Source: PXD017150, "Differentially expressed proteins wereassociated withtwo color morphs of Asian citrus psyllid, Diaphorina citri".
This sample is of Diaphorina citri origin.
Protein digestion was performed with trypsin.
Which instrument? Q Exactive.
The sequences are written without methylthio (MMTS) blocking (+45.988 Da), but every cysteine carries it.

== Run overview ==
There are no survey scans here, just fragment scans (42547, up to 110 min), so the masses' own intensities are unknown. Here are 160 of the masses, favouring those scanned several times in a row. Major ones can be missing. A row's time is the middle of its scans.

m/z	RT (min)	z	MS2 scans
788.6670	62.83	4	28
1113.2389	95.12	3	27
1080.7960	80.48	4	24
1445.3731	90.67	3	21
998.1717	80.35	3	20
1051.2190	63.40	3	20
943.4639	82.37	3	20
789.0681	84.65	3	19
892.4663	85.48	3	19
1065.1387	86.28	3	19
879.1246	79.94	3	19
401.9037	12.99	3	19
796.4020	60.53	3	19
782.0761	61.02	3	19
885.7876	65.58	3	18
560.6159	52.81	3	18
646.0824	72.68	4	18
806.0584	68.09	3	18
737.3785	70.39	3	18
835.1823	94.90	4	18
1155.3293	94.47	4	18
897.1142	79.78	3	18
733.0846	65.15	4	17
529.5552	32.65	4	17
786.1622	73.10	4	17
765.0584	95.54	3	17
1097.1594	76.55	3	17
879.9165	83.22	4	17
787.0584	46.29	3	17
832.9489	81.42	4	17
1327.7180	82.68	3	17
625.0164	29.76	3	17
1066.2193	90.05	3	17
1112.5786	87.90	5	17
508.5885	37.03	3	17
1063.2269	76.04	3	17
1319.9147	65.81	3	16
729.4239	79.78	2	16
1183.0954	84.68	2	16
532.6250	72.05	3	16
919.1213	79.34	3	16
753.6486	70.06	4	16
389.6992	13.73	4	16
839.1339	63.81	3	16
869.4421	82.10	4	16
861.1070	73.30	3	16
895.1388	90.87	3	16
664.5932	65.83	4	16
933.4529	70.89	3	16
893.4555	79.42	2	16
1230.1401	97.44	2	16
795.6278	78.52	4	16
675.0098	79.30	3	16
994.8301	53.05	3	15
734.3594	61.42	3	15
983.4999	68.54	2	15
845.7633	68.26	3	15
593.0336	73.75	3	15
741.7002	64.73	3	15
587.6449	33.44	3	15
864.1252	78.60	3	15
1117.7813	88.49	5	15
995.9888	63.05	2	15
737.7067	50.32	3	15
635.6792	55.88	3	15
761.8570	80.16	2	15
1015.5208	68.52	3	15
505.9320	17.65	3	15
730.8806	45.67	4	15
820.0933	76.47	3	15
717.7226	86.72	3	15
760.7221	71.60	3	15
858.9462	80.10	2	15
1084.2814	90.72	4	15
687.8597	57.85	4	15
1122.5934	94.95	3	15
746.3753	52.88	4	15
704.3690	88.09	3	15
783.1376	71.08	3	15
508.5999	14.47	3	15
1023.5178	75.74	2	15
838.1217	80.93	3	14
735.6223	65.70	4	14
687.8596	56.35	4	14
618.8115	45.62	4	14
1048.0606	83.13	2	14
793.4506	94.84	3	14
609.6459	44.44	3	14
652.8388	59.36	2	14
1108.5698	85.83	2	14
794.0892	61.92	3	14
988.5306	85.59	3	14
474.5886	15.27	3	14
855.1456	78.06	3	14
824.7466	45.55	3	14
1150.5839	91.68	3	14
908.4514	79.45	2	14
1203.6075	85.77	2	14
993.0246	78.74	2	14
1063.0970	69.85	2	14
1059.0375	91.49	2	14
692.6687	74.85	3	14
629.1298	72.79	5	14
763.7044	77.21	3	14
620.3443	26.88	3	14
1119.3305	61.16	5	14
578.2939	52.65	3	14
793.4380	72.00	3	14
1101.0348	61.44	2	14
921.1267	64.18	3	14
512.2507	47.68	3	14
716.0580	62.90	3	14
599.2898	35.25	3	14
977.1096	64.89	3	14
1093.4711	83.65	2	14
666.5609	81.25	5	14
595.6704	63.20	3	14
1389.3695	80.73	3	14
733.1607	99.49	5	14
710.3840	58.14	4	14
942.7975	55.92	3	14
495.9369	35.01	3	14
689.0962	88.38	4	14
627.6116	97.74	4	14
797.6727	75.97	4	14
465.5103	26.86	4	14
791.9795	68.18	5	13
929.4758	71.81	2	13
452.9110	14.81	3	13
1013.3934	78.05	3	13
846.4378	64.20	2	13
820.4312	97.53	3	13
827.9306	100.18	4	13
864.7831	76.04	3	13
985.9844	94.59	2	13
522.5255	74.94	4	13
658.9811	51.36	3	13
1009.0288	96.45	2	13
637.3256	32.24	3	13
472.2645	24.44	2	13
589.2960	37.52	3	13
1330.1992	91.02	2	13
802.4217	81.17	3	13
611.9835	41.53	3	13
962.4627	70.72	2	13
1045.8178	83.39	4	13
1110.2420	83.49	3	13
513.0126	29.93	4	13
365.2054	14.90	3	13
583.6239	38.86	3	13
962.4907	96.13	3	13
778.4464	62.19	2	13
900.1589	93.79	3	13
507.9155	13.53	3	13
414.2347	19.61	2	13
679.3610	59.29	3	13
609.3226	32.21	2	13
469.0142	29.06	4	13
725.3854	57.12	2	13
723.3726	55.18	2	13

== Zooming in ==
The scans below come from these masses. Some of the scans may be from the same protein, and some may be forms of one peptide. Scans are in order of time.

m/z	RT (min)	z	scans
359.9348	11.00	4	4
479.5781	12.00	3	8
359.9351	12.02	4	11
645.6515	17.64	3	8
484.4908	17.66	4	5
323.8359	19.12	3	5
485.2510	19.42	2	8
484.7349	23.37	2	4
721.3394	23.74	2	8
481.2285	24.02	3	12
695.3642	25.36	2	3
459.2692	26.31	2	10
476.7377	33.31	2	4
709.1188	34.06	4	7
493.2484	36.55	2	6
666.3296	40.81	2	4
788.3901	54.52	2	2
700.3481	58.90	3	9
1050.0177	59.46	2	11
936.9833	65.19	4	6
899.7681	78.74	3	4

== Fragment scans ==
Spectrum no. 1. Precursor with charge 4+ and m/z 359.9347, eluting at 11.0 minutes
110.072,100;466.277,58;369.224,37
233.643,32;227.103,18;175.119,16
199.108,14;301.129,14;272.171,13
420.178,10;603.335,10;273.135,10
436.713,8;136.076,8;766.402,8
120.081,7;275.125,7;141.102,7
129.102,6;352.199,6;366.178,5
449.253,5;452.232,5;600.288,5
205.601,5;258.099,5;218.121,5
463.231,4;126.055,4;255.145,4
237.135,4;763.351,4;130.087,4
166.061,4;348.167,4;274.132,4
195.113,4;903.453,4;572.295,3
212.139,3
Explained peaks: 175.119 y(1) +R; 272.171 y(2) +P; 369.224 y(3) +P; 466.277 y(4) +P; 233.643 y(4)^2; 603.335 y(5) +H; 766.402 y(6) +Y; 903.453 y(7) +H; 452.232 y(7)^2; 255.145 y(2)-NH3; 352.199 y(3)-NH3; 449.253 y(4)-NH3; 141.102 a(2); 195.113 int(PP); 199.108 int(PE-CO); 227.103 int(PE); 237.135 int(VH); 273.135 int(HY-CO); 275.125 int(HH); 301.129 int(HY); 348.167 int(EVH-H2O); 366.178 int(EVH); 463.231 int(PEVH); 600.288 int(PEVHH); 763.351 int(PEVHHY); 110.072 imm. H; 136.076 imm. Y
Interpretation: APEVHHYHPPPR [99%]
From: Uncharacterized protein LOC103524647 isoform X1 (LOC103524647, A0A1S3DUM4)

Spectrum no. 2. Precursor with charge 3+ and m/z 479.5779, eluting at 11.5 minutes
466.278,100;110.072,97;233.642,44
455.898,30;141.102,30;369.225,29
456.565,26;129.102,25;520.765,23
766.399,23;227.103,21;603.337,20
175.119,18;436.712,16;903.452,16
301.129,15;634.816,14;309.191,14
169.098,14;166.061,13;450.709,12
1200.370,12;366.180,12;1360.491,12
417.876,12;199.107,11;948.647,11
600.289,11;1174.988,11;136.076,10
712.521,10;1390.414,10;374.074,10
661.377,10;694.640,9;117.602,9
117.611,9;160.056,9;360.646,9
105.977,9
The same neutral mass as scan 1, at another charge. The peaks in common include that scan's y(1), y(3), y(4), y(4)^2, y(5), y(6) and y(7).
Explained peaks: 175.119 y(1) +R; 369.225 y(3) +PP; 466.278 y(4) +P; 233.642 y(4)^2; 603.337 y(5) +H; 766.399 y(6) +Y; 903.452 y(7) +H; 520.765 y(8)^2 +H; 634.816 y(10)^2 +EV; 455.898 y(11)^3 +P; 169.098 b(2) +AP; 141.102 a(2); 199.107 int(PE-CO); 227.103 int(PE); 301.129 int(HY); 366.180 int(EVH); 600.289 int(PEVHH); 110.072 imm. H; 136.076 imm. Y
Interpretation: APEVHHYHPPPR [99%]
From: Uncharacterized protein LOC103524647 isoform X1 (LOC103524647, A0A1S3DUM4)

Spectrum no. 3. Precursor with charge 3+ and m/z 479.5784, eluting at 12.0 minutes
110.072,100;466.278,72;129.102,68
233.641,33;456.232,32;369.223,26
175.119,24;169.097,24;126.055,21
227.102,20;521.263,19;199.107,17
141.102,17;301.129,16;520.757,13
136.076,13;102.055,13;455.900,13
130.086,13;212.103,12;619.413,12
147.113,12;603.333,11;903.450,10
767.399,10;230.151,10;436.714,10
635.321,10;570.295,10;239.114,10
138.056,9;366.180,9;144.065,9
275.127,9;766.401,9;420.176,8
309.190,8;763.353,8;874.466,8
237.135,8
The same precursor as scan 2 and at about the same time. Shared peaks include scan 2's y(3), y(4), y(4)^2, y(5), y(6), y(7), y(8)^2 and y(11)^3.
Explained peaks: 175.119 y(1) +R; 369.223 y(3) +PP; 466.278 y(4) +P; 233.641 y(4)^2; 603.333 y(5) +H; 766.401 y(6) +Y; 903.450 y(7) +H; 520.757 y(8)^2 +H; 570.295 y(9)^2 +V; 455.900 y(11)^3 +PE; 169.097 b(2) +AP; 141.102 a(2); 199.107 int(PE-CO); 227.102 int(PE); 237.135 int(VH); 275.127 int(HH); 301.129 int(HY); 763.353 int(PEVHHY); 102.055 imm. E; 110.072 imm. H; 136.076 imm. Y
Interpretation: APEVHHYHPPPR [99%]
From: Uncharacterized protein LOC103524647 isoform X1 (LOC103524647, A0A1S3DUM4)

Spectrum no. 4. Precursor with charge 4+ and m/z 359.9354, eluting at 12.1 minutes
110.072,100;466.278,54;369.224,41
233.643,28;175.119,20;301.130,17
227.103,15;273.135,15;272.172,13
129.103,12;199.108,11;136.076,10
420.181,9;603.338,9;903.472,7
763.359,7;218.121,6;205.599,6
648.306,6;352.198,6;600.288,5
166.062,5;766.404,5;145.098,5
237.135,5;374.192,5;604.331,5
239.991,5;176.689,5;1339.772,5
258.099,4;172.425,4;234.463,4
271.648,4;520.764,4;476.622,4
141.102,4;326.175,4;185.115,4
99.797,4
The same neutral mass as scan 2, at another charge. The peaks in common include that scan's y(1), y(3), y(4), y(4)^2, y(5), y(6) and y(8)^2.
Explained peaks: 175.119 y(1) +R; 272.172 y(2) +P; 369.224 y(3) +P; 185.115 y(3)^2; 466.278 y(4) +P; 233.643 y(4)^2; 603.338 y(5) +H; 766.404 y(6) +Y; 520.764 y(8)^2 +HH; 352.198 y(3)-NH3; 141.102 a(2); 199.108 int(PE-CO); 227.103 int(PE); 237.135 int(VH); 273.135 int(HY-CO); 301.130 int(HY); 374.192 int(VHH); 600.288 int(PEVHH); 763.359 int(PEVHHY); 110.072 imm. H; 136.076 imm. Y
Interpretation: APEVHHYHPPPR [99%]
From: Uncharacterized protein LOC103524647 isoform X1 (LOC103524647, A0A1S3DUM4)

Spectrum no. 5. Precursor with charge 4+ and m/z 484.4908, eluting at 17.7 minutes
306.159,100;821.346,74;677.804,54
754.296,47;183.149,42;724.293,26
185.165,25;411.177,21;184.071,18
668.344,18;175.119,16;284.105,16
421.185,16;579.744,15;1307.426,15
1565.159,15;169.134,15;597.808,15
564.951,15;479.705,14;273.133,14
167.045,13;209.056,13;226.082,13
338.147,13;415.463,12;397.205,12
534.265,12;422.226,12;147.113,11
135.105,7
Explained peaks: 175.119 y(1) +R; 306.159 y(2) +M; 421.185 y(3) +D; 724.293 y(6) +STD; 821.346 y(7) +P; 411.177 y(7)^2; 479.705 y(8)^2 +H; 579.744 y(10)^2 +AE; 677.804 y(12)^2 +PV; 564.951 y(15)^3 +PIK; 226.082 b(2)-NH3; 338.147 int(AEH); 397.205 int(PVAE); 534.265 int(PVAEH)
Interpretation: NQPIKPVAEHPSTDDMR [99%]
From: Uncharacterized protein LOC103524647 isoform X1 (LOC103524647, A0A1S3DUM4)

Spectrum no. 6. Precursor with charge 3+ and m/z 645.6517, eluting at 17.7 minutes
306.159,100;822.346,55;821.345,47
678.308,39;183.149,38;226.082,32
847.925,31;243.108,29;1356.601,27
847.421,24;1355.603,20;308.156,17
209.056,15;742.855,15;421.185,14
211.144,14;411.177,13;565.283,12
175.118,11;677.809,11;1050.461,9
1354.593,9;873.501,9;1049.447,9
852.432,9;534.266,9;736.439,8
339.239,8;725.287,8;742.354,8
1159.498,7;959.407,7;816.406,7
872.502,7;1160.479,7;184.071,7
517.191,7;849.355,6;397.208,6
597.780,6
Same neutral mass as scan 5, in a different charge state and at about the same time. Shared peaks include scan 5's y(1), y(2), y(3), y(7), y(7)^2 and y(12)^2.
Explained peaks: 175.118 y(1) +R; 306.159 y(2) +M; 421.185 y(3) +D; 821.345 y(7); 411.177 y(7)^2; 1354.593 y(12); 677.809 y(12)^2; 243.108 b(2) +NQ; 226.082 b(2)-NH3; 339.239 int(PIK); 397.208 int(PVAE); 534.266 int(PVAEH)
Interpretation: NQPIKPVAEHPSTDDMR [90%]
From: Uncharacterized protein LOC103524647 isoform X1 (LOC103524647, A0A1S3DUM4)

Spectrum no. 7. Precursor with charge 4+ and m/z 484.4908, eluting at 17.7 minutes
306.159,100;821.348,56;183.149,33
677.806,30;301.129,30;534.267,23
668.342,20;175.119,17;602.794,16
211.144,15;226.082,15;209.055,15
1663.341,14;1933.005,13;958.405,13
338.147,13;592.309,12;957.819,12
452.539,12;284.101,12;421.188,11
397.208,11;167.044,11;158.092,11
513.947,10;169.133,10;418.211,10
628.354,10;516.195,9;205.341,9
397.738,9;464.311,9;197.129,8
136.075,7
The same precursor as scan 5 and at about the same time. Shared peaks include that scan's y(1), y(2), y(3), y(7) and y(12)^2.
Explained peaks: 175.119 y(1) +R; 306.159 y(2) +M; 421.188 y(3) +D; 821.348 y(7); 958.405 y(8) +H; 677.806 y(12)^2; 158.092 y(1)-NH3; 226.082 b(2)-NH3; 169.133 int(PV-CO); 183.149 int(PI-CO); 197.129 int(PV); 211.144 int(PI); 338.147 int(AEH); 397.208 int(PVAE); 516.195 int(PSTDD); 534.267 int(PVAEH)
Interpretation: NQPIKPVAEHPSTDDMR [90%]
From: Uncharacterized protein LOC103524647 isoform X1 (LOC103524647, A0A1S3DUM4)

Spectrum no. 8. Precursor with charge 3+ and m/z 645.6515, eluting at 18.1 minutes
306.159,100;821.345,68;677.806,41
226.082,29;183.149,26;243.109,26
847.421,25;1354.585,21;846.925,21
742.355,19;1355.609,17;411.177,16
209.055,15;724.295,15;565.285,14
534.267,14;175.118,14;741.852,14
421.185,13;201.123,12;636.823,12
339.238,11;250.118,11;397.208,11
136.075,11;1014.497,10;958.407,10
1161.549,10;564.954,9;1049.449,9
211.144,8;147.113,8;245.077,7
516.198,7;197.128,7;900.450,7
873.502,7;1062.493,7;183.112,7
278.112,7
Same precursor as scan 6 and at about the same time. Shared peaks include that scan's b(2), y(1), y(2), y(3), y(7), y(7)^2 and y(12)^2.
Explained peaks: 175.118 y(1) +R; 306.159 y(2) +M; 421.185 y(3) +D; 724.295 y(6) +STD; 821.345 y(7) +P; 411.177 y(7)^2; 958.407 y(8) +H; 677.806 y(12)^2; 741.852 y(13)^2 +K; 846.925 y(15)^2 +PI; 564.954 y(15)^3; 243.109 b(2) +NQ; 226.082 b(2)-NH3; 183.149 int(PI-CO); 197.128 int(PV); 211.144 int(PI); 339.238 int(PIK); 397.208 int(PVAE); 534.267 int(PVAEH); 565.285 y(15)^3 iso1; 742.355 y(13)^2 iso1; 847.421 y(15)^2 iso1
Interpretation: NQPIKPVAEHPSTDDMR [99%]
From: Uncharacterized protein LOC103524647 isoform X1 (LOC103524647, A0A1S3DUM4)

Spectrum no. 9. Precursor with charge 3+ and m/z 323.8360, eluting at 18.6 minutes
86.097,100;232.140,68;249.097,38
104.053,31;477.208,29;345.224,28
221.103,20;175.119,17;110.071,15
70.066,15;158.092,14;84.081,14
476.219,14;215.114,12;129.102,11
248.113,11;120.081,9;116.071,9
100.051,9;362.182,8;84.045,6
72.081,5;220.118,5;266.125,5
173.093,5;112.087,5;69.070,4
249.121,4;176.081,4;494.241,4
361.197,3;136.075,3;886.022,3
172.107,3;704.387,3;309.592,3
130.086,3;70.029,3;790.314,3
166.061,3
Explained peaks: 175.119 y(1) +R; 232.140 y(2) +G; 345.224 y(3) +I; 704.387 y(6) +LDM; 266.125 b(2) +QH; 494.241 b(4) +LD; 158.092 y(1)-NH3; 215.114 y(2)-NH3; 248.113 b(2)-H2O; 249.097 b(2)-NH3; 361.197 b(3)-H2O; 362.182 b(3)-NH3; 476.219 b(4)-H2O; 477.208 b(4)-NH3; 84.045 imm. Q-NH3; 86.097 imm. L/I; 104.053 imm. M; 110.071 imm. H; 112.087 imm. R-NH3
Interpretation: QHLDMIGR [99%]
From: Uncharacterized protein LOC103524647 isoform X1 (LOC103524647, A0A1S3DUM4)

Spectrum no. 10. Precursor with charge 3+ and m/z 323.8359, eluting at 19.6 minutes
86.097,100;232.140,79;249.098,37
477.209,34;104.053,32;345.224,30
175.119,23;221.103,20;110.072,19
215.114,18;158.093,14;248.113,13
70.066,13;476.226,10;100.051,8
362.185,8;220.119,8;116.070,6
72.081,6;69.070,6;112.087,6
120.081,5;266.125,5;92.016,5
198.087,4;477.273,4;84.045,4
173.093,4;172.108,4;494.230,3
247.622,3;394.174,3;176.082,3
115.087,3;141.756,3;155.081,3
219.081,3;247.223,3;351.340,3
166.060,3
The same precursor as scan 9. The peaks in common include scan 9's b(2), y(1), y(2) and y(3).
Explained peaks: 175.119 y(1) +R; 232.140 y(2) +G; 345.224 y(3) +I; 266.125 b(2) +QH; 247.622 b(4)^2 +LD; 158.093 y(1)-NH3; 215.114 y(2)-NH3; 248.113 b(2)-H2O; 249.098 b(2)-NH3; 362.185 b(3)-NH3; 476.226 b(4)-H2O; 477.209 b(4)-NH3; 84.045 imm. Q-NH3; 86.097 imm. L/I; 104.053 imm. M; 110.072 imm. H; 112.087 imm. R-NH3
Interpretation: QHLDMIGR [99%]
From: Uncharacterized protein LOC103524647 isoform X1 (LOC103524647, A0A1S3DUM4)

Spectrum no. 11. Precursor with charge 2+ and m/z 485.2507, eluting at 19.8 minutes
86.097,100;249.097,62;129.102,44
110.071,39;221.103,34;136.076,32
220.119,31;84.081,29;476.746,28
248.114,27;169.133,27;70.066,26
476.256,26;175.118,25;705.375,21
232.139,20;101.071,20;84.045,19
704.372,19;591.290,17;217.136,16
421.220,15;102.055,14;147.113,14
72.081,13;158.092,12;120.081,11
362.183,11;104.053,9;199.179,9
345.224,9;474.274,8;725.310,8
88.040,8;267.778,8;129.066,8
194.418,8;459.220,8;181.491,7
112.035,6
Same neutral mass as scan 9, at another charge. Shared peaks include that scan's y(1), y(2), y(3) and y(6).
Explained peaks: 175.118 y(1) +R; 232.139 y(2) +G; 345.224 y(3) +I; 591.290 y(5) +DM; 704.372 y(6) +L; 421.220 y(7)^2 +H; 158.092 y(1)-NH3; 248.114 b(2)-H2O; 249.097 b(2)-NH3; 362.183 b(3)-NH3; 101.071 a(1); 84.045 imm. Q-NH3; 86.097 imm. L/I; 88.040 imm. D; 104.053 imm. M; 110.071 imm. H
Interpretation: QHLDMIGR [99%]
From: Uncharacterized protein LOC103524647 isoform X1 (LOC103524647, A0A1S3DUM4)

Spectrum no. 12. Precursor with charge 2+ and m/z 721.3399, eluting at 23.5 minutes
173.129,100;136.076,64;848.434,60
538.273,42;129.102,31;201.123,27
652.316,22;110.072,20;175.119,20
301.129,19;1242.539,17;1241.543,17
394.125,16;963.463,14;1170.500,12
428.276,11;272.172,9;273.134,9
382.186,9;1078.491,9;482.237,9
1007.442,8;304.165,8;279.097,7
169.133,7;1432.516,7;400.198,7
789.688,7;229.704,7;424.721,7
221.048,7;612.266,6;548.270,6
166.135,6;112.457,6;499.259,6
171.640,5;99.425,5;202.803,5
Explained peaks: 175.119 y(1) +R; 304.165 y(2) +E; 538.273 y(4) +PH; 652.316 y(5) +N; 848.434 y(7) +PV; 424.721 y(7)^2; 963.463 y(8) +D; 482.237 y(8)^2; 1078.491 y(9) +D; 1241.543 y(10) +Y; 201.123 b(2) +SI; 173.129 a(2); 279.097 int(YD); 394.125 int(YDD); 110.072 imm. H; 136.076 imm. Y; 1242.539 y(10) iso1
Interpretation: SIYDDPVNPHER [99%]
From: Uncharacterized protein LOC103524647 isoform X1 (LOC103524647, A0A1S3DUM4)

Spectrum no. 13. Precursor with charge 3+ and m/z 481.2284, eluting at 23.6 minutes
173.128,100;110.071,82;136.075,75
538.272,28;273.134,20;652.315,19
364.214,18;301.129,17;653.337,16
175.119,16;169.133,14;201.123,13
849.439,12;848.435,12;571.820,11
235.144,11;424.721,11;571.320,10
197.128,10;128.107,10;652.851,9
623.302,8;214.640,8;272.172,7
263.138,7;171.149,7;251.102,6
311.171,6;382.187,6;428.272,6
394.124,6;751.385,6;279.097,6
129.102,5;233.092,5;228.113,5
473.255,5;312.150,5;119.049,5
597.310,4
The same neutral mass as scan 12, in a different charge state and at about the same time. Recurring here: that scan's b(2), y(1), y(4), y(5), y(7) and y(7)^2.
Explained peaks: 175.119 y(1) +R; 538.272 y(4) +PHE; 652.315 y(5) +N; 751.385 y(6) +V; 848.435 y(7) +P; 424.721 y(7)^2; 201.123 b(2) +SI; 173.128 a(2); 169.133 int(PV-CO); 197.128 int(PV); 251.102 int(YD-CO); 279.097 int(YD); 311.171 int(PVN); 394.124 int(YDD); 110.071 imm. H; 136.075 imm. Y; 849.439 y(7) iso1
Interpretation: SIYDDPVNPHER [99%]
From: Uncharacterized protein LOC103524647 isoform X1 (LOC103524647, A0A1S3DUM4)

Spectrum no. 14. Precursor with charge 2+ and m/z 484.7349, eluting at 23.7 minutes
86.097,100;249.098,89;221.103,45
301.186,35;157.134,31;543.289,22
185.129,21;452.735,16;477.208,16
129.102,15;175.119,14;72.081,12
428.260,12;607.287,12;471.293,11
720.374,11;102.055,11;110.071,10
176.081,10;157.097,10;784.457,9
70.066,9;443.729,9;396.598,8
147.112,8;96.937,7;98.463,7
Explained peaks: 175.119 y(1) +R; 607.287 y(5); 720.374 y(6) +L; 249.098 b(2) +[-17.0265]-QH; 477.208 b(4) +LD; 428.260 y(4)-CH4SO; 543.289 y(5)-CH4SO; 221.103 a(2); 452.735 precursor-CH4SO^2; 86.097 imm. L/I; 110.071 imm. H
Interpretation: [-17.0265]-QHLDM[+15.9949]IGR [99%]
From: Uncharacterized protein LOC103524647 isoform X1 (LOC103524647, A0A1S3DUM4)

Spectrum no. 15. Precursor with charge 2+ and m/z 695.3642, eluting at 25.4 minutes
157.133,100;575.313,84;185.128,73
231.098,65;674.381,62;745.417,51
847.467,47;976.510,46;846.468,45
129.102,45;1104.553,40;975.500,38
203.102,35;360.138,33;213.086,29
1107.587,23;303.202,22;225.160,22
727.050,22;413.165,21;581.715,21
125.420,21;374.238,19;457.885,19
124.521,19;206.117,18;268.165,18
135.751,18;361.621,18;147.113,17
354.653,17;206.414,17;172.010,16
Explained peaks: 147.113 y(1) +K; 303.202 y(3) +GV; 374.238 y(4) +A; 575.313 y(6) +SN; 674.381 y(7) +V; 745.417 y(8) +A; 846.468 y(9) +T; 975.500 y(10) +E; 1104.553 y(11) +E; 185.128 b(2) +AL; 129.102 y(1)-H2O; 268.165 b(3)-H2O; 157.133 a(2); 203.102 int(TE-CO); 213.086 int(TE-H2O); 231.098 int(TE); 360.138 int(TEE); 847.467 y(9) iso1; 976.510 y(10) iso1
Interpretation: ALTEETAVSNAGVK [99%]
From: Thioredoxin reductase 1, mitochondrial-like (LOC108252951, A0A3Q0J2Z0)

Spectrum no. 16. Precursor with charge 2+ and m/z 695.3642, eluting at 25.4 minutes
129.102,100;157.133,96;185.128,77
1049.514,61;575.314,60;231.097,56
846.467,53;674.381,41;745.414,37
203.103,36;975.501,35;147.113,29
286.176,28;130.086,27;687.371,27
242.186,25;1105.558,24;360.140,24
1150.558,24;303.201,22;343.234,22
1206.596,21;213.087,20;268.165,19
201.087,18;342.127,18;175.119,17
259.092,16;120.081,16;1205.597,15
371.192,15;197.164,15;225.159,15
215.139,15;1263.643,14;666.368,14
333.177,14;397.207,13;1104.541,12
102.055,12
The same precursor as scan 15 and at about the same time. Recurring here: scan 15's y(1), y(3), y(6), y(7), y(8), y(9), y(10) and y(11).
Explained peaks: 147.113 y(1) +K; 303.201 y(3) +GV; 575.314 y(6) +SNA; 674.381 y(7) +V; 745.414 y(8) +A; 846.467 y(9) +T; 975.501 y(10) +E; 1104.541 y(11) +E; 1205.597 y(12) +T; 185.128 b(2) +AL; 286.176 b(3) +T; 129.102 y(1)-H2O; 130.086 y(1)-NH3; 268.165 b(3)-H2O; 397.207 b(4)-H2O; 157.133 a(2); 203.103 int(TE-CO); 213.087 int(TE-H2O); 215.139 int(LT); 231.097 int(TE); 259.092 int(EE); 342.127 int(TEE-H2O); 360.140 int(TEE); 102.055 imm. E; 1206.596 y(12) iso1
Interpretation: ALTEETAVSNAGVK [99%]
From: Thioredoxin reductase 1, mitochondrial-like (LOC108252951, A0A3Q0J2Z0)

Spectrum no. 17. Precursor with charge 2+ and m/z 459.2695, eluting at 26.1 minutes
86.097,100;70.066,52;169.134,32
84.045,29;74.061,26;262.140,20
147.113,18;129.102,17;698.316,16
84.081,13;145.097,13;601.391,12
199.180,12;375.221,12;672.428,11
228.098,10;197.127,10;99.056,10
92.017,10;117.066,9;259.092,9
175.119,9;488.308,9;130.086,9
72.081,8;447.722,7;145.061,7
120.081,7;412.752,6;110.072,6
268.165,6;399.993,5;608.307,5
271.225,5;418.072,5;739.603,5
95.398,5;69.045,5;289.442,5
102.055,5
Explained peaks: 147.113 y(1) +K; 262.140 y(2) +D; 375.221 y(3) +L; 488.308 y(4) +L; 601.391 y(5) +I; 672.428 y(6) +A; 145.061 b(2) +GS; 129.102 y(1)-H2O; 130.086 y(1)-NH3; 228.098 b(3)-H2O; 117.066 a(2); 74.061 imm. T; 84.081 imm. K-NH3; 86.097 imm. L/I
Interpretation: GSTAILLDK [99%]
From: Uncharacterized protein LOC103524647 isoform X1 (LOC103524647, A0A1S3DUM4)

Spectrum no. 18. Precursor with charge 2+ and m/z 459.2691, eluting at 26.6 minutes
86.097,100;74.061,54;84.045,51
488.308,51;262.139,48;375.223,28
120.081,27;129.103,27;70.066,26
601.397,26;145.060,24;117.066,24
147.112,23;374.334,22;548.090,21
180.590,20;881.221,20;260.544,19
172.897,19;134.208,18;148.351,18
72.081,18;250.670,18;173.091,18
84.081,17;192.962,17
The same precursor as scan 17. Shared peaks include scan 17's b(2), y(1), y(2), y(3), y(4) and y(5).
Explained peaks: 147.112 y(1) +K; 262.139 y(2) +D; 375.223 y(3) +L; 488.308 y(4) +L; 601.397 y(5) +I; 145.060 b(2) +GS; 129.103 y(1)-H2O; 117.066 a(2); 173.091 int(TA); 74.061 imm. T; 84.081 imm. K-NH3; 86.097 imm. L/I
Interpretation: GSTAILLDK [99%]
From: Uncharacterized protein LOC103524647 isoform X1 (LOC103524647, A0A1S3DUM4)

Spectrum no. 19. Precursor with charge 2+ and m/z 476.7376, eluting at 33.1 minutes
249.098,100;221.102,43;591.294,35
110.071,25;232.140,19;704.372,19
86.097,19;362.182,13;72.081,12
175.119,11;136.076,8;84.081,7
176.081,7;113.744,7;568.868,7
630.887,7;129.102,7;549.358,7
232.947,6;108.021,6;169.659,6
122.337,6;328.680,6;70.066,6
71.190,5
Relative to scan 14, this peptide measures about 15.99 Da lighter. The peaks in common include that scan's b(2) and y(1). Shifted by that mass: scan 14's y(5) to 591.294, y(6) to 704.372.
Explained peaks: 175.119 y(1) +R; 232.140 y(2) +G; 591.294 y(5) +DMI; 704.372 y(6) +L; 249.098 b(2) +[-17.0265]-QH; 362.182 b(3) +L; 221.102 a(2); 86.097 imm. L/I; 110.071 imm. H
Interpretation: [-17.0265]-QHLDMIGR [99%]
From: Uncharacterized protein LOC103524647 isoform X1 (LOC103524647, A0A1S3DUM4)

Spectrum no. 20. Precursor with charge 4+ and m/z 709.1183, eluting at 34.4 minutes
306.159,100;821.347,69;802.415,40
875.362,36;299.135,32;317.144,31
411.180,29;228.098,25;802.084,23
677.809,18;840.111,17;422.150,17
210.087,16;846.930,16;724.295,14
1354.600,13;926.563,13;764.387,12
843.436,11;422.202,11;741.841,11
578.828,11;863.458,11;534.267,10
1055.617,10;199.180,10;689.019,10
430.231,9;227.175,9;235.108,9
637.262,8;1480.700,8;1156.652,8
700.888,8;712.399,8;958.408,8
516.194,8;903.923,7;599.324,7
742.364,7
Against scan 5, this peptide measures about 898.51 Da heavier. Recurring here: that scan's y(2), y(6), y(7), y(7)^2 and y(12)^2.
Explained peaks: 306.159 y(2) +MR; 637.262 y(5) +TDD; 724.295 y(6) +S; 821.347 y(7) +P; 411.180 y(7)^2; 958.408 y(8) +H; 1354.600 y(12); 677.809 y(12)^2; 846.930 y(15)^2 +PIK; 764.387 y(20)^3; 802.084 y(21)^3 +L; 863.458 y(23)^3 +AI; 317.144 b(4); 430.231 b(5) +I; 843.436 b(24)^3; 228.098 b(3)-H2O; 299.135 b(4)-H2O; 199.180 int(IL-CO); 227.175 int(IL); 516.194 int(PSTDD); 534.267 int(PVAEH); 802.415 y(21)^3 iso1
Interpretation: GSTAILLDKNQPIKPVAEHPSTDDMR [90%]
From: Uncharacterized protein LOC103524647 isoform X1 (LOC103524647, A0A1S3DUM4)

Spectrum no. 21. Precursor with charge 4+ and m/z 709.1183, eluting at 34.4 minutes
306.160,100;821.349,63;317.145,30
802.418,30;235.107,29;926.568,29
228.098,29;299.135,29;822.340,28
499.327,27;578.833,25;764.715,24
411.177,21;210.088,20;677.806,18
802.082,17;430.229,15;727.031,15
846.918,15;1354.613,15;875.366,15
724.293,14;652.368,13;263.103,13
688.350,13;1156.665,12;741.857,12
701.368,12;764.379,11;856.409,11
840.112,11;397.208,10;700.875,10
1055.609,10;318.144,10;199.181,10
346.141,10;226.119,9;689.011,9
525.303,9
Same precursor as scan 20 and at about the same time. Recurring here: that scan's y(6), y(7), y(7)^2, y(12), y(12)^2, y(15)^2, y(20)^3 and y(21)^3.
Explained peaks: 306.160 y(2) +MR; 724.293 y(6); 821.349 y(7) +P; 411.177 y(7)^2; 1354.613 y(12); 677.806 y(12)^2; 741.857 y(13)^2 +K; 846.918 y(15)^2 +PI; 688.350 y(18)^3 +KNQ; 764.379 y(20)^3 +LD; 802.082 y(21)^3 +L; 317.145 b(4); 430.229 b(5) +I; 228.098 b(3)-H2O; 299.135 b(4)-H2O; 525.303 b(6)-H2O; 226.119 int(QP); 397.208 int(PVAE); 764.715 y(20)^3 iso1; 802.418 y(21)^3 iso1
Interpretation: GSTAILLDKNQPIKPVAEHPSTDDMR [90%]
From: Uncharacterized protein LOC103524647 isoform X1 (LOC103524647, A0A1S3DUM4)

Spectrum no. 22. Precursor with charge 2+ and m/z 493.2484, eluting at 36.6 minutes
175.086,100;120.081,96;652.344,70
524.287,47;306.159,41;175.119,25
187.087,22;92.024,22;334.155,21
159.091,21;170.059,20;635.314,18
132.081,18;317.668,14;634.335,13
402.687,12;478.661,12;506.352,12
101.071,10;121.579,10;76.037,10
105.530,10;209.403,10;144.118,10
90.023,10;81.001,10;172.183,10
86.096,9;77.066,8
Explained peaks: 175.119 y(1) +R; 524.287 y(4) +SYV; 652.344 y(5) +Q; 334.155 b(2) +FW; 634.335 y(5)-H2O; 635.314 y(5)-NH3; 317.668 y(5)-H2O^2; 306.159 a(2); 101.071 imm. Q; 120.081 imm. F; 159.091 imm. W
Interpretation: FWQSYVR [95%]
From: Uncharacterized protein LOC103524647 isoform X1 (LOC103524647, A0A1S3DUM4)

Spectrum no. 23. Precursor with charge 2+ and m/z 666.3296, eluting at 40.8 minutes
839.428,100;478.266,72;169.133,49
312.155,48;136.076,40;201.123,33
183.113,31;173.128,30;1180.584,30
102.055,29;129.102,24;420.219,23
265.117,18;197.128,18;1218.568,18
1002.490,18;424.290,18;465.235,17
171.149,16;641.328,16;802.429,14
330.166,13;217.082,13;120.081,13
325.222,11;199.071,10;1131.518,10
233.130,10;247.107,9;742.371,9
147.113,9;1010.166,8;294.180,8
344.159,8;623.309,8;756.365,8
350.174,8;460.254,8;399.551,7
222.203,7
Explained peaks: 147.113 y(1) +K; 294.180 y(2) +F; 478.266 y(4) +PS; 641.328 y(5) +Y; 742.371 y(6) +T; 839.428 y(7) +P; 420.219 y(7)^2; 1002.490 y(8) +Y; 1218.568 y(10) +SE; 201.123 b(2) +IS; 330.166 b(3) +E; 129.102 y(1)-H2O; 460.254 y(4)-H2O; 623.309 y(5)-H2O; 183.113 b(2)-H2O; 312.155 b(3)-H2O; 173.128 a(2); 199.071 int(SE-H2O); 217.082 int(SE); 247.107 int(TY-H2O); 265.117 int(TY); 102.055 imm. E; 120.081 imm. F; 136.076 imm. Y
Interpretation: ISEYPTYPSFK [99%]
From: Uncharacterized protein LOC103524647 isoform X1 (LOC103524647, A0A1S3DUM4)

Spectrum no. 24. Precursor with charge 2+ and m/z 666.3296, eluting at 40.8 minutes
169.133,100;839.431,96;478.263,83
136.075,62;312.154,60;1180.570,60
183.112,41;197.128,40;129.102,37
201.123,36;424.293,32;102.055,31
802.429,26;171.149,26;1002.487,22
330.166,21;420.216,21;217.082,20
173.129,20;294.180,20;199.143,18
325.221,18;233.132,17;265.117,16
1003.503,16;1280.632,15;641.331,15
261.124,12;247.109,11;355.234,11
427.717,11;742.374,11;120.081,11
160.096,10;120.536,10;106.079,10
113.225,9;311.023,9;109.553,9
The same precursor as scan 23 and at about the same time. Shared peaks include that scan's b(3), y(2), y(4), y(5), y(6), y(7), y(7)^2 and y(8).
Explained peaks: 294.180 y(2) +FK; 478.263 y(4) +PS; 641.331 y(5) +Y; 742.374 y(6) +T; 839.431 y(7) +P; 420.216 y(7)^2; 1002.487 y(8) +Y; 201.123 b(2) +IS; 330.166 b(3) +E; 129.102 y(1)-H2O; 183.112 b(2)-H2O; 312.154 b(3)-H2O; 173.129 a(2); 217.082 int(SE); 261.124 int(YP); 265.117 int(TY); 102.055 imm. E; 120.081 imm. F; 136.075 imm. Y
Interpretation: ISEYPTYPSFK [99%]
From: Uncharacterized protein LOC103524647 isoform X1 (LOC103524647, A0A1S3DUM4)

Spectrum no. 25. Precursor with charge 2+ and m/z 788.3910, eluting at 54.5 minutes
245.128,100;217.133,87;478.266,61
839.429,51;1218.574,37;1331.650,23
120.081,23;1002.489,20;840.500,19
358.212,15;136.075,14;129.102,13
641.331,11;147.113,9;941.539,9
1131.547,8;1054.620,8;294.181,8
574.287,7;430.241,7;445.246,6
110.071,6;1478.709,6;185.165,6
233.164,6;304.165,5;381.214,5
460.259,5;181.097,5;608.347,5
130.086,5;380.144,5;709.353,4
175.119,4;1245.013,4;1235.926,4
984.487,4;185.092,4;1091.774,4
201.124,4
Compared with scan 23, this peptide measures about 244.12 Da heavier. The peaks in common include scan 23's y(1), y(2), y(4), y(5), y(7), y(8) and y(10). Moved by the same mass: scan 23's b(2) to 445.246 (b(4) here), b(3) to 574.287 (b(5) here).
Explained peaks: 147.113 y(1) +K; 294.181 y(2) +F; 381.214 y(3) +S; 478.266 y(4) +P; 641.331 y(5) +Y; 839.429 y(7) +PT; 1002.489 y(8) +Y; 1218.574 y(10) +SE; 1331.650 y(11) +I; 1478.709 y(12) +F; 245.128 b(2) +PF; 358.212 b(3) +I; 445.246 b(4) +S; 574.287 b(5) +E; 129.102 y(1)-H2O; 130.086 y(1)-NH3; 460.259 y(4)-H2O; 984.487 y(8)-H2O; 217.133 a(2); 185.092 int(PS); 201.124 int(IS); 380.144 int(SEY); 120.081 imm. F; 136.075 imm. Y
Interpretation: PFISEYPTYPSFK [99%]
From: Uncharacterized protein LOC103524647 isoform X1 (LOC103524647, A0A1S3DUM4)

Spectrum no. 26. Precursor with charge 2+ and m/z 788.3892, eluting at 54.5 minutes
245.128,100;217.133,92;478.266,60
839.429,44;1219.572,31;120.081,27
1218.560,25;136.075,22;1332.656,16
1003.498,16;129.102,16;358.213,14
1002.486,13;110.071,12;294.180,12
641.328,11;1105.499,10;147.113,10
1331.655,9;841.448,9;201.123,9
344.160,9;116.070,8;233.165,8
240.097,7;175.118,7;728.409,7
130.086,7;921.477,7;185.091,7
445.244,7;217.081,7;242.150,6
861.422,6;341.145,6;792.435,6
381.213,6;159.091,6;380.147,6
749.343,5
The same precursor as scan 25 and at about the same time. The peaks in common include scan 25's y(2), y(3), y(4), y(5), y(7), y(8), y(10) and y(11).
Explained peaks: 147.113 y(1) +K; 294.180 y(2) +F; 381.213 y(3) +S; 478.266 y(4) +P; 641.328 y(5) +Y; 839.429 y(7) +PT; 1002.486 y(8) +Y; 1218.560 y(10) +SE; 1331.655 y(11) +I; 245.128 b(2) +PF; 358.213 b(3) +I; 445.244 b(4) +S; 129.102 y(1)-H2O; 130.086 y(1)-NH3; 217.133 a(2); 185.091 int(PS); 201.123 int(IS); 217.081 int(SE); 380.147 int(SEY); 120.081 imm. F; 136.075 imm. Y; 1003.498 y(8) iso1; 1219.572 y(10) iso1
Interpretation: PFISEYPTYPSFK [99%]
From: Uncharacterized protein LOC103524647 isoform X1 (LOC103524647, A0A1S3DUM4)

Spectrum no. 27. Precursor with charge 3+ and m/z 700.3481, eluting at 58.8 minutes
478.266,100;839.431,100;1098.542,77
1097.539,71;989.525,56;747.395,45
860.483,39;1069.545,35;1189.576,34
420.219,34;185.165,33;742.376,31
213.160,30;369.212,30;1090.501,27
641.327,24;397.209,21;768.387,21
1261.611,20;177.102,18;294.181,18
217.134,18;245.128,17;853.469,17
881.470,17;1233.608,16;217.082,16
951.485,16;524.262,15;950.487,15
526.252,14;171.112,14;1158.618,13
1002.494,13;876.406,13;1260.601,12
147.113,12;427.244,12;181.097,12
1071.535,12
Compared with scan 25, the neutral mass is about 523.26 Da heavier. Shared peaks include that scan's y(1), y(2), y(4), y(5), y(7) and y(8). Moved by the same mass: scan 25's b(2) to 768.387 (b(6) here), b(3) to 881.470 (b(7) here), b(5) to 1097.539 (b(9) here).
Explained peaks: 147.113 y(1) +K; 294.181 y(2) +F; 478.266 y(4) +PS; 641.327 y(5) +Y; 742.376 y(6) +T; 839.431 y(7) +P; 420.219 y(7)^2; 1002.494 y(8) +Y; 524.262 b(4); 768.387 b(6) +PF; 881.470 b(7) +I; 1097.539 b(9) +SE; 1260.601 b(10) +Y; 950.487 b(8)-H2O; 951.485 b(8)-NH3; 177.102 a(2); 853.469 a(7); 1069.545 a(9); 217.082 int(SE); 217.134 int(PF-CO); 245.128 int(PF); 1098.542 b(9) iso1
Interpretation: GFYRPFISEYPTYPSFK [99%]
From: Uncharacterized protein LOC103524647 isoform X1 (LOC103524647, A0A1S3DUM4)

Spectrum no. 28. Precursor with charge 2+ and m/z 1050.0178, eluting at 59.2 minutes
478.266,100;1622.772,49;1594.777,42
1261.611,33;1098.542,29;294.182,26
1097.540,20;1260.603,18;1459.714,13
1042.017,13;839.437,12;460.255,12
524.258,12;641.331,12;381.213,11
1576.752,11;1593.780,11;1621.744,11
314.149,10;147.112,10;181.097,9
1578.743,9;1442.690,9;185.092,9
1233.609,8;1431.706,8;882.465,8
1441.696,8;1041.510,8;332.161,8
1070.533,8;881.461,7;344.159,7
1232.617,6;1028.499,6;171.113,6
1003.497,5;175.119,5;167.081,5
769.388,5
The same neutral mass as scan 27, in a different charge state and at about the same time. Shared peaks include that scan's b(7), b(9), b(10), y(1), y(2), y(4), y(5) and y(7).
Explained peaks: 147.112 y(1) +K; 294.182 y(2) +F; 381.213 y(3) +S; 478.266 y(4) +P; 641.331 y(5) +Y; 839.437 y(7) +PT; 524.258 b(4); 881.461 b(7) +PFI; 1097.540 b(9) +SE; 1260.603 b(10) +Y; 1621.744 b(13) +PTY; 460.255 y(4)-H2O; 1441.696 b(12)-NH3; 1593.780 a(13); 1041.510 precursor-NH3^2; 167.081 int(PS-H2O); 185.092 int(PS); 314.149 int(PSF-H2O); 332.161 int(PSF); 1042.017 precursor-NH3^2 iso1; 1442.690 b(12)-NH3 iso1
Interpretation: GFYRPFISEYPTYPSFK [99%]
From: Uncharacterized protein LOC103524647 isoform X1 (LOC103524647, A0A1S3DUM4)

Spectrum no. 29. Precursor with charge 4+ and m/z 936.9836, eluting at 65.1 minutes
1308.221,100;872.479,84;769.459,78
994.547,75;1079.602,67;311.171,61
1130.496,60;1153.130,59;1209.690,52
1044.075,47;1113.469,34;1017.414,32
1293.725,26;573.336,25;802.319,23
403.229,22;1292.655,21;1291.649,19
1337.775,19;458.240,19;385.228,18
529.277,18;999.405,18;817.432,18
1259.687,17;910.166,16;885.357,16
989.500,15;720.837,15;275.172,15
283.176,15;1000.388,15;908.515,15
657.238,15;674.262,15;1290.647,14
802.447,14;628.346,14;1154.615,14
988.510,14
Explained peaks: 275.172 y(3) +AGK; 403.229 y(4) +Q; 573.336 y(6) +AV; 769.459 y(8) +PV; 385.228 y(8)^2; 1209.690 y(12); 1337.775 y(13) +K; 802.447 y(15)^2 +HE; 908.515 y(17)^2 +VL; 994.547 y(19)^2 +GD; 1044.075 y(20)^2 +V; 1079.602 y(21)^2 +A; 1153.130 y(22)^2 +F; 1259.687 y(24)^2 +NV; 1308.221 y(25)^2 +P; 872.479 y(25)^3; 910.166 y(26)^3 +I; 674.262 b(6); 802.319 b(7) +Q; 1017.414 b(9) +TN; 1130.496 b(10) +I; 657.238 b(6)-NH3; 885.357 b(8)-H2O; 999.405 b(9)-H2O; 1000.388 b(9)-NH3; 1113.469 b(10)-NH3; 311.171 int(PNV); 458.240 int(PNVF); 529.277 int(PNVFA); 628.346 int(PNVFAV)
Interpretation: IDSDNEQTNIPNVFAVGDVLHEKPELTPVAVQAGK [99%]
From: Thioredoxin reductase 1, mitochondrial-like (LOC108252951, A0A3Q0J2Z0)

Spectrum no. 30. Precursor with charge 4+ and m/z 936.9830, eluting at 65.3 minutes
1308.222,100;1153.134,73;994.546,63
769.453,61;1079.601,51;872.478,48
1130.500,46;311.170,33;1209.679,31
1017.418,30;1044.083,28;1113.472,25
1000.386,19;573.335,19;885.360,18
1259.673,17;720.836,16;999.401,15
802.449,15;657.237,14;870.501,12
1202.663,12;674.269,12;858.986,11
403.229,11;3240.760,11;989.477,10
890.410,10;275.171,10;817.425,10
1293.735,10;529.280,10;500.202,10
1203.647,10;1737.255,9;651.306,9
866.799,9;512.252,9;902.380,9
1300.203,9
Same precursor as scan 29 and at about the same time. Recurring here: scan 29's y(15)^2, y(19)^2, y(20)^2, y(21)^2, y(22)^2, y(24)^2, y(25)^2 and y(25)^3.
Explained peaks: 275.171 y(3) +AGK; 403.229 y(4) +Q; 573.335 y(6) +AV; 769.453 y(8) +PV; 870.501 y(9) +T; 1209.679 y(12) +PEL; 802.449 y(15)^2 +HEK; 858.986 y(16)^2 +L; 994.546 y(19)^2 +GDV; 1044.083 y(20)^2 +V; 1079.601 y(21)^2 +A; 1153.134 y(22)^2 +F; 1202.663 y(23)^2 +V; 1259.673 y(24)^2 +N; 1308.222 y(25)^2 +P; 872.478 y(25)^3; 674.269 b(6); 1017.418 b(9) +QTN; 1130.500 b(10) +I; 657.237 b(6)-NH3; 885.360 b(8)-H2O; 999.401 b(9)-H2O; 1000.386 b(9)-NH3; 1113.472 b(10)-NH3; 311.170 int(PNV); 529.280 int(PNVFA)
Interpretation: IDSDNEQTNIPNVFAVGDVLHEKPELTPVAVQAGK [99%]
From: Thioredoxin reductase 1, mitochondrial-like (LOC108252951, A0A3Q0J2Z0)

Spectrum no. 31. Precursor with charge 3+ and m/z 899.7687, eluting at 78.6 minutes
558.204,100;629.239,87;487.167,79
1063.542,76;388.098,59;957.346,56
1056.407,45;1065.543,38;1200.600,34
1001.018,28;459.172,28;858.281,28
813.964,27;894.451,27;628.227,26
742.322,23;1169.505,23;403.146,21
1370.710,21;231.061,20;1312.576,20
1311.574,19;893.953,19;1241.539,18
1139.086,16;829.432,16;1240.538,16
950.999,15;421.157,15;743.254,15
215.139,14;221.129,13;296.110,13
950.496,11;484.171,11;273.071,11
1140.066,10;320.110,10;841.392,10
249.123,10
Explained peaks: 1063.542 y(9); 1200.600 y(10) +H; 1370.710 y(12) +GI; 829.432 y(15)^2 +STV; 893.953 y(16)^2 +E; 950.496 y(17)^2 +L; 1001.018 y(18)^2 +T; 1065.543 y(19)^2 +E; 320.110 b(3) +CGL; 421.157 b(4) +T; 403.146 b(4)-H2O; 894.451 y(16)^2 iso1; 950.999 y(17)^2 iso1
Interpretation: CGLTFETLESTVGIHPTLAEEFTR [90%]
From: Thioredoxin reductase 1, mitochondrial-like (LOC108252951, A0A3Q0J2Z0)

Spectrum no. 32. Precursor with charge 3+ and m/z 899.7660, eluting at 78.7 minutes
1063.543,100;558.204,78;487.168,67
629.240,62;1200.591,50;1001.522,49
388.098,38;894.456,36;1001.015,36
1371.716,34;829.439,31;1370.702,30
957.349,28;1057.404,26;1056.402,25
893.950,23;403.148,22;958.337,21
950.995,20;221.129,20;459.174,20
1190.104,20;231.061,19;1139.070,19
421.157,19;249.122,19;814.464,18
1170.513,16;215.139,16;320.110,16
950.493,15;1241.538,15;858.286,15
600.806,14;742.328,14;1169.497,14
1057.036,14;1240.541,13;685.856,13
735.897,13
Same precursor as scan 31 and at about the same time. The peaks in common include scan 31's b(4), y(9), y(10), y(12), y(15)^2, y(16)^2, y(17)^2 and y(18)^2.
Explained peaks: 1063.543 y(9); 1200.591 y(10) +H; 600.806 y(10)^2; 1370.702 y(12) +GI; 685.856 y(12)^2; 829.439 y(15)^2 +STV; 893.950 y(16)^2 +E; 950.493 y(17)^2 +L; 1001.015 y(18)^2 +T; 1139.070 y(20)^2 +FE; 320.110 b(3) +CGL; 421.157 b(4) +T; 1057.036 y(19)-NH3^2; 403.148 b(4)-H2O; 894.456 y(16)^2 iso1; 950.995 y(17)^2 iso1; 1001.522 y(18)^2 iso1; 1371.716 y(12) iso1
Interpretation: CGLTFETLESTVGIHPTLAEEFTR [90%]
From: Thioredoxin reductase 1, mitochondrial-like (LOC108252951, A0A3Q0J2Z0)

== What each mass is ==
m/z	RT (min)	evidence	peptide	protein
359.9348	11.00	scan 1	APEVHHYHPPPR	Uncharacterized protein LOC103524647 isoform X1 (A0A1S3DUM4)
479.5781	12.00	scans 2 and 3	APEVHHYHPPPR	Uncharacterized protein LOC103524647 isoform X1 (A0A1S3DUM4)
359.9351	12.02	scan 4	APEVHHYHPPPR	Uncharacterized protein LOC103524647 isoform X1 (A0A1S3DUM4)
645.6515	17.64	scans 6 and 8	NQPIKPVAEHPSTDDMR	Uncharacterized protein LOC103524647 isoform X1 (A0A1S3DUM4)
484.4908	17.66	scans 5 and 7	NQPIKPVAEHPSTDDMR	Uncharacterized protein LOC103524647 isoform X1 (A0A1S3DUM4)
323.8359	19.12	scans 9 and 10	QHLDMIGR	Uncharacterized protein LOC103524647 isoform X1 (A0A1S3DUM4)
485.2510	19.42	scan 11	QHLDMIGR	Uncharacterized protein LOC103524647 isoform X1 (A0A1S3DUM4)
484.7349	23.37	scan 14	[-17.0265]-QHLDM[+15.9949]IGR	Uncharacterized protein LOC103524647 isoform X1 (A0A1S3DUM4)
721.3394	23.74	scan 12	SIYDDPVNPHER	Uncharacterized protein LOC103524647 isoform X1 (A0A1S3DUM4)
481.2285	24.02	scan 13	SIYDDPVNPHER	Uncharacterized protein LOC103524647 isoform X1 (A0A1S3DUM4)
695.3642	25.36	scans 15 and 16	ALTEETAVSNAGVK	Thioredoxin reductase 1, mitochondrial-like (A0A3Q0J2Z0)
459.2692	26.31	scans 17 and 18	GSTAILLDK	Uncharacterized protein LOC103524647 isoform X1 (A0A1S3DUM4)
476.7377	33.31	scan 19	[-17.0265]-QHLDMIGR	Uncharacterized protein LOC103524647 isoform X1 (A0A1S3DUM4)
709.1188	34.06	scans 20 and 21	GSTAILLDKNQPIKPVAEHPSTDDMR	Uncharacterized protein LOC103524647 isoform X1 (A0A1S3DUM4)
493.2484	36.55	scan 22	FWQSYVR	Uncharacterized protein LOC103524647 isoform X1 (A0A1S3DUM4)
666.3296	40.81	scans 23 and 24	ISEYPTYPSFK	Uncharacterized protein LOC103524647 isoform X1 (A0A1S3DUM4)
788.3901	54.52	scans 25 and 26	PFISEYPTYPSFK	Uncharacterized protein LOC103524647 isoform X1 (A0A1S3DUM4)
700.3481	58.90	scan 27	GFYRPFISEYPTYPSFK	Uncharacterized protein LOC103524647 isoform X1 (A0A1S3DUM4)
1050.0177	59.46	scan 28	GFYRPFISEYPTYPSFK	Uncharacterized protein LOC103524647 isoform X1 (A0A1S3DUM4)
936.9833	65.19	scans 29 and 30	IDSDNEQTNIPNVFAVGDVLHEKPELTPVAVQAGK	Thioredoxin reductase 1, mitochondrial-like (A0A3Q0J2Z0)
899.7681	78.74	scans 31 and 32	CGLTFETLESTVGIHPTLAEEFTR	Thioredoxin reductase 1, mitochondrial-like (A0A3Q0J2Z0)

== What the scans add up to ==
- Scans 1, 2, 3, 4, 5, 6, 7, 8, 9, 10, 11, 12, 13, 14, 17, 18, 19, 20, 21, 22, 23, 24, 25, 26, 27 and 28: 10 peptides of Uncharacterized protein LOC103524647 isoform X1 (LOC103524647, A0A1S3DUM4). These scans cover residues 5-12, 22-28 and 32-98 of its 241 residues.
- Scans 15, 16, 29, 30, 31 and 32: 3 peptides of Thioredoxin reductase 1, mitochondrial-like (LOC108252951, A0A3Q0J2Z0). These scans cover residues 46-59, 67-101 and 208-231 of its 249 residues.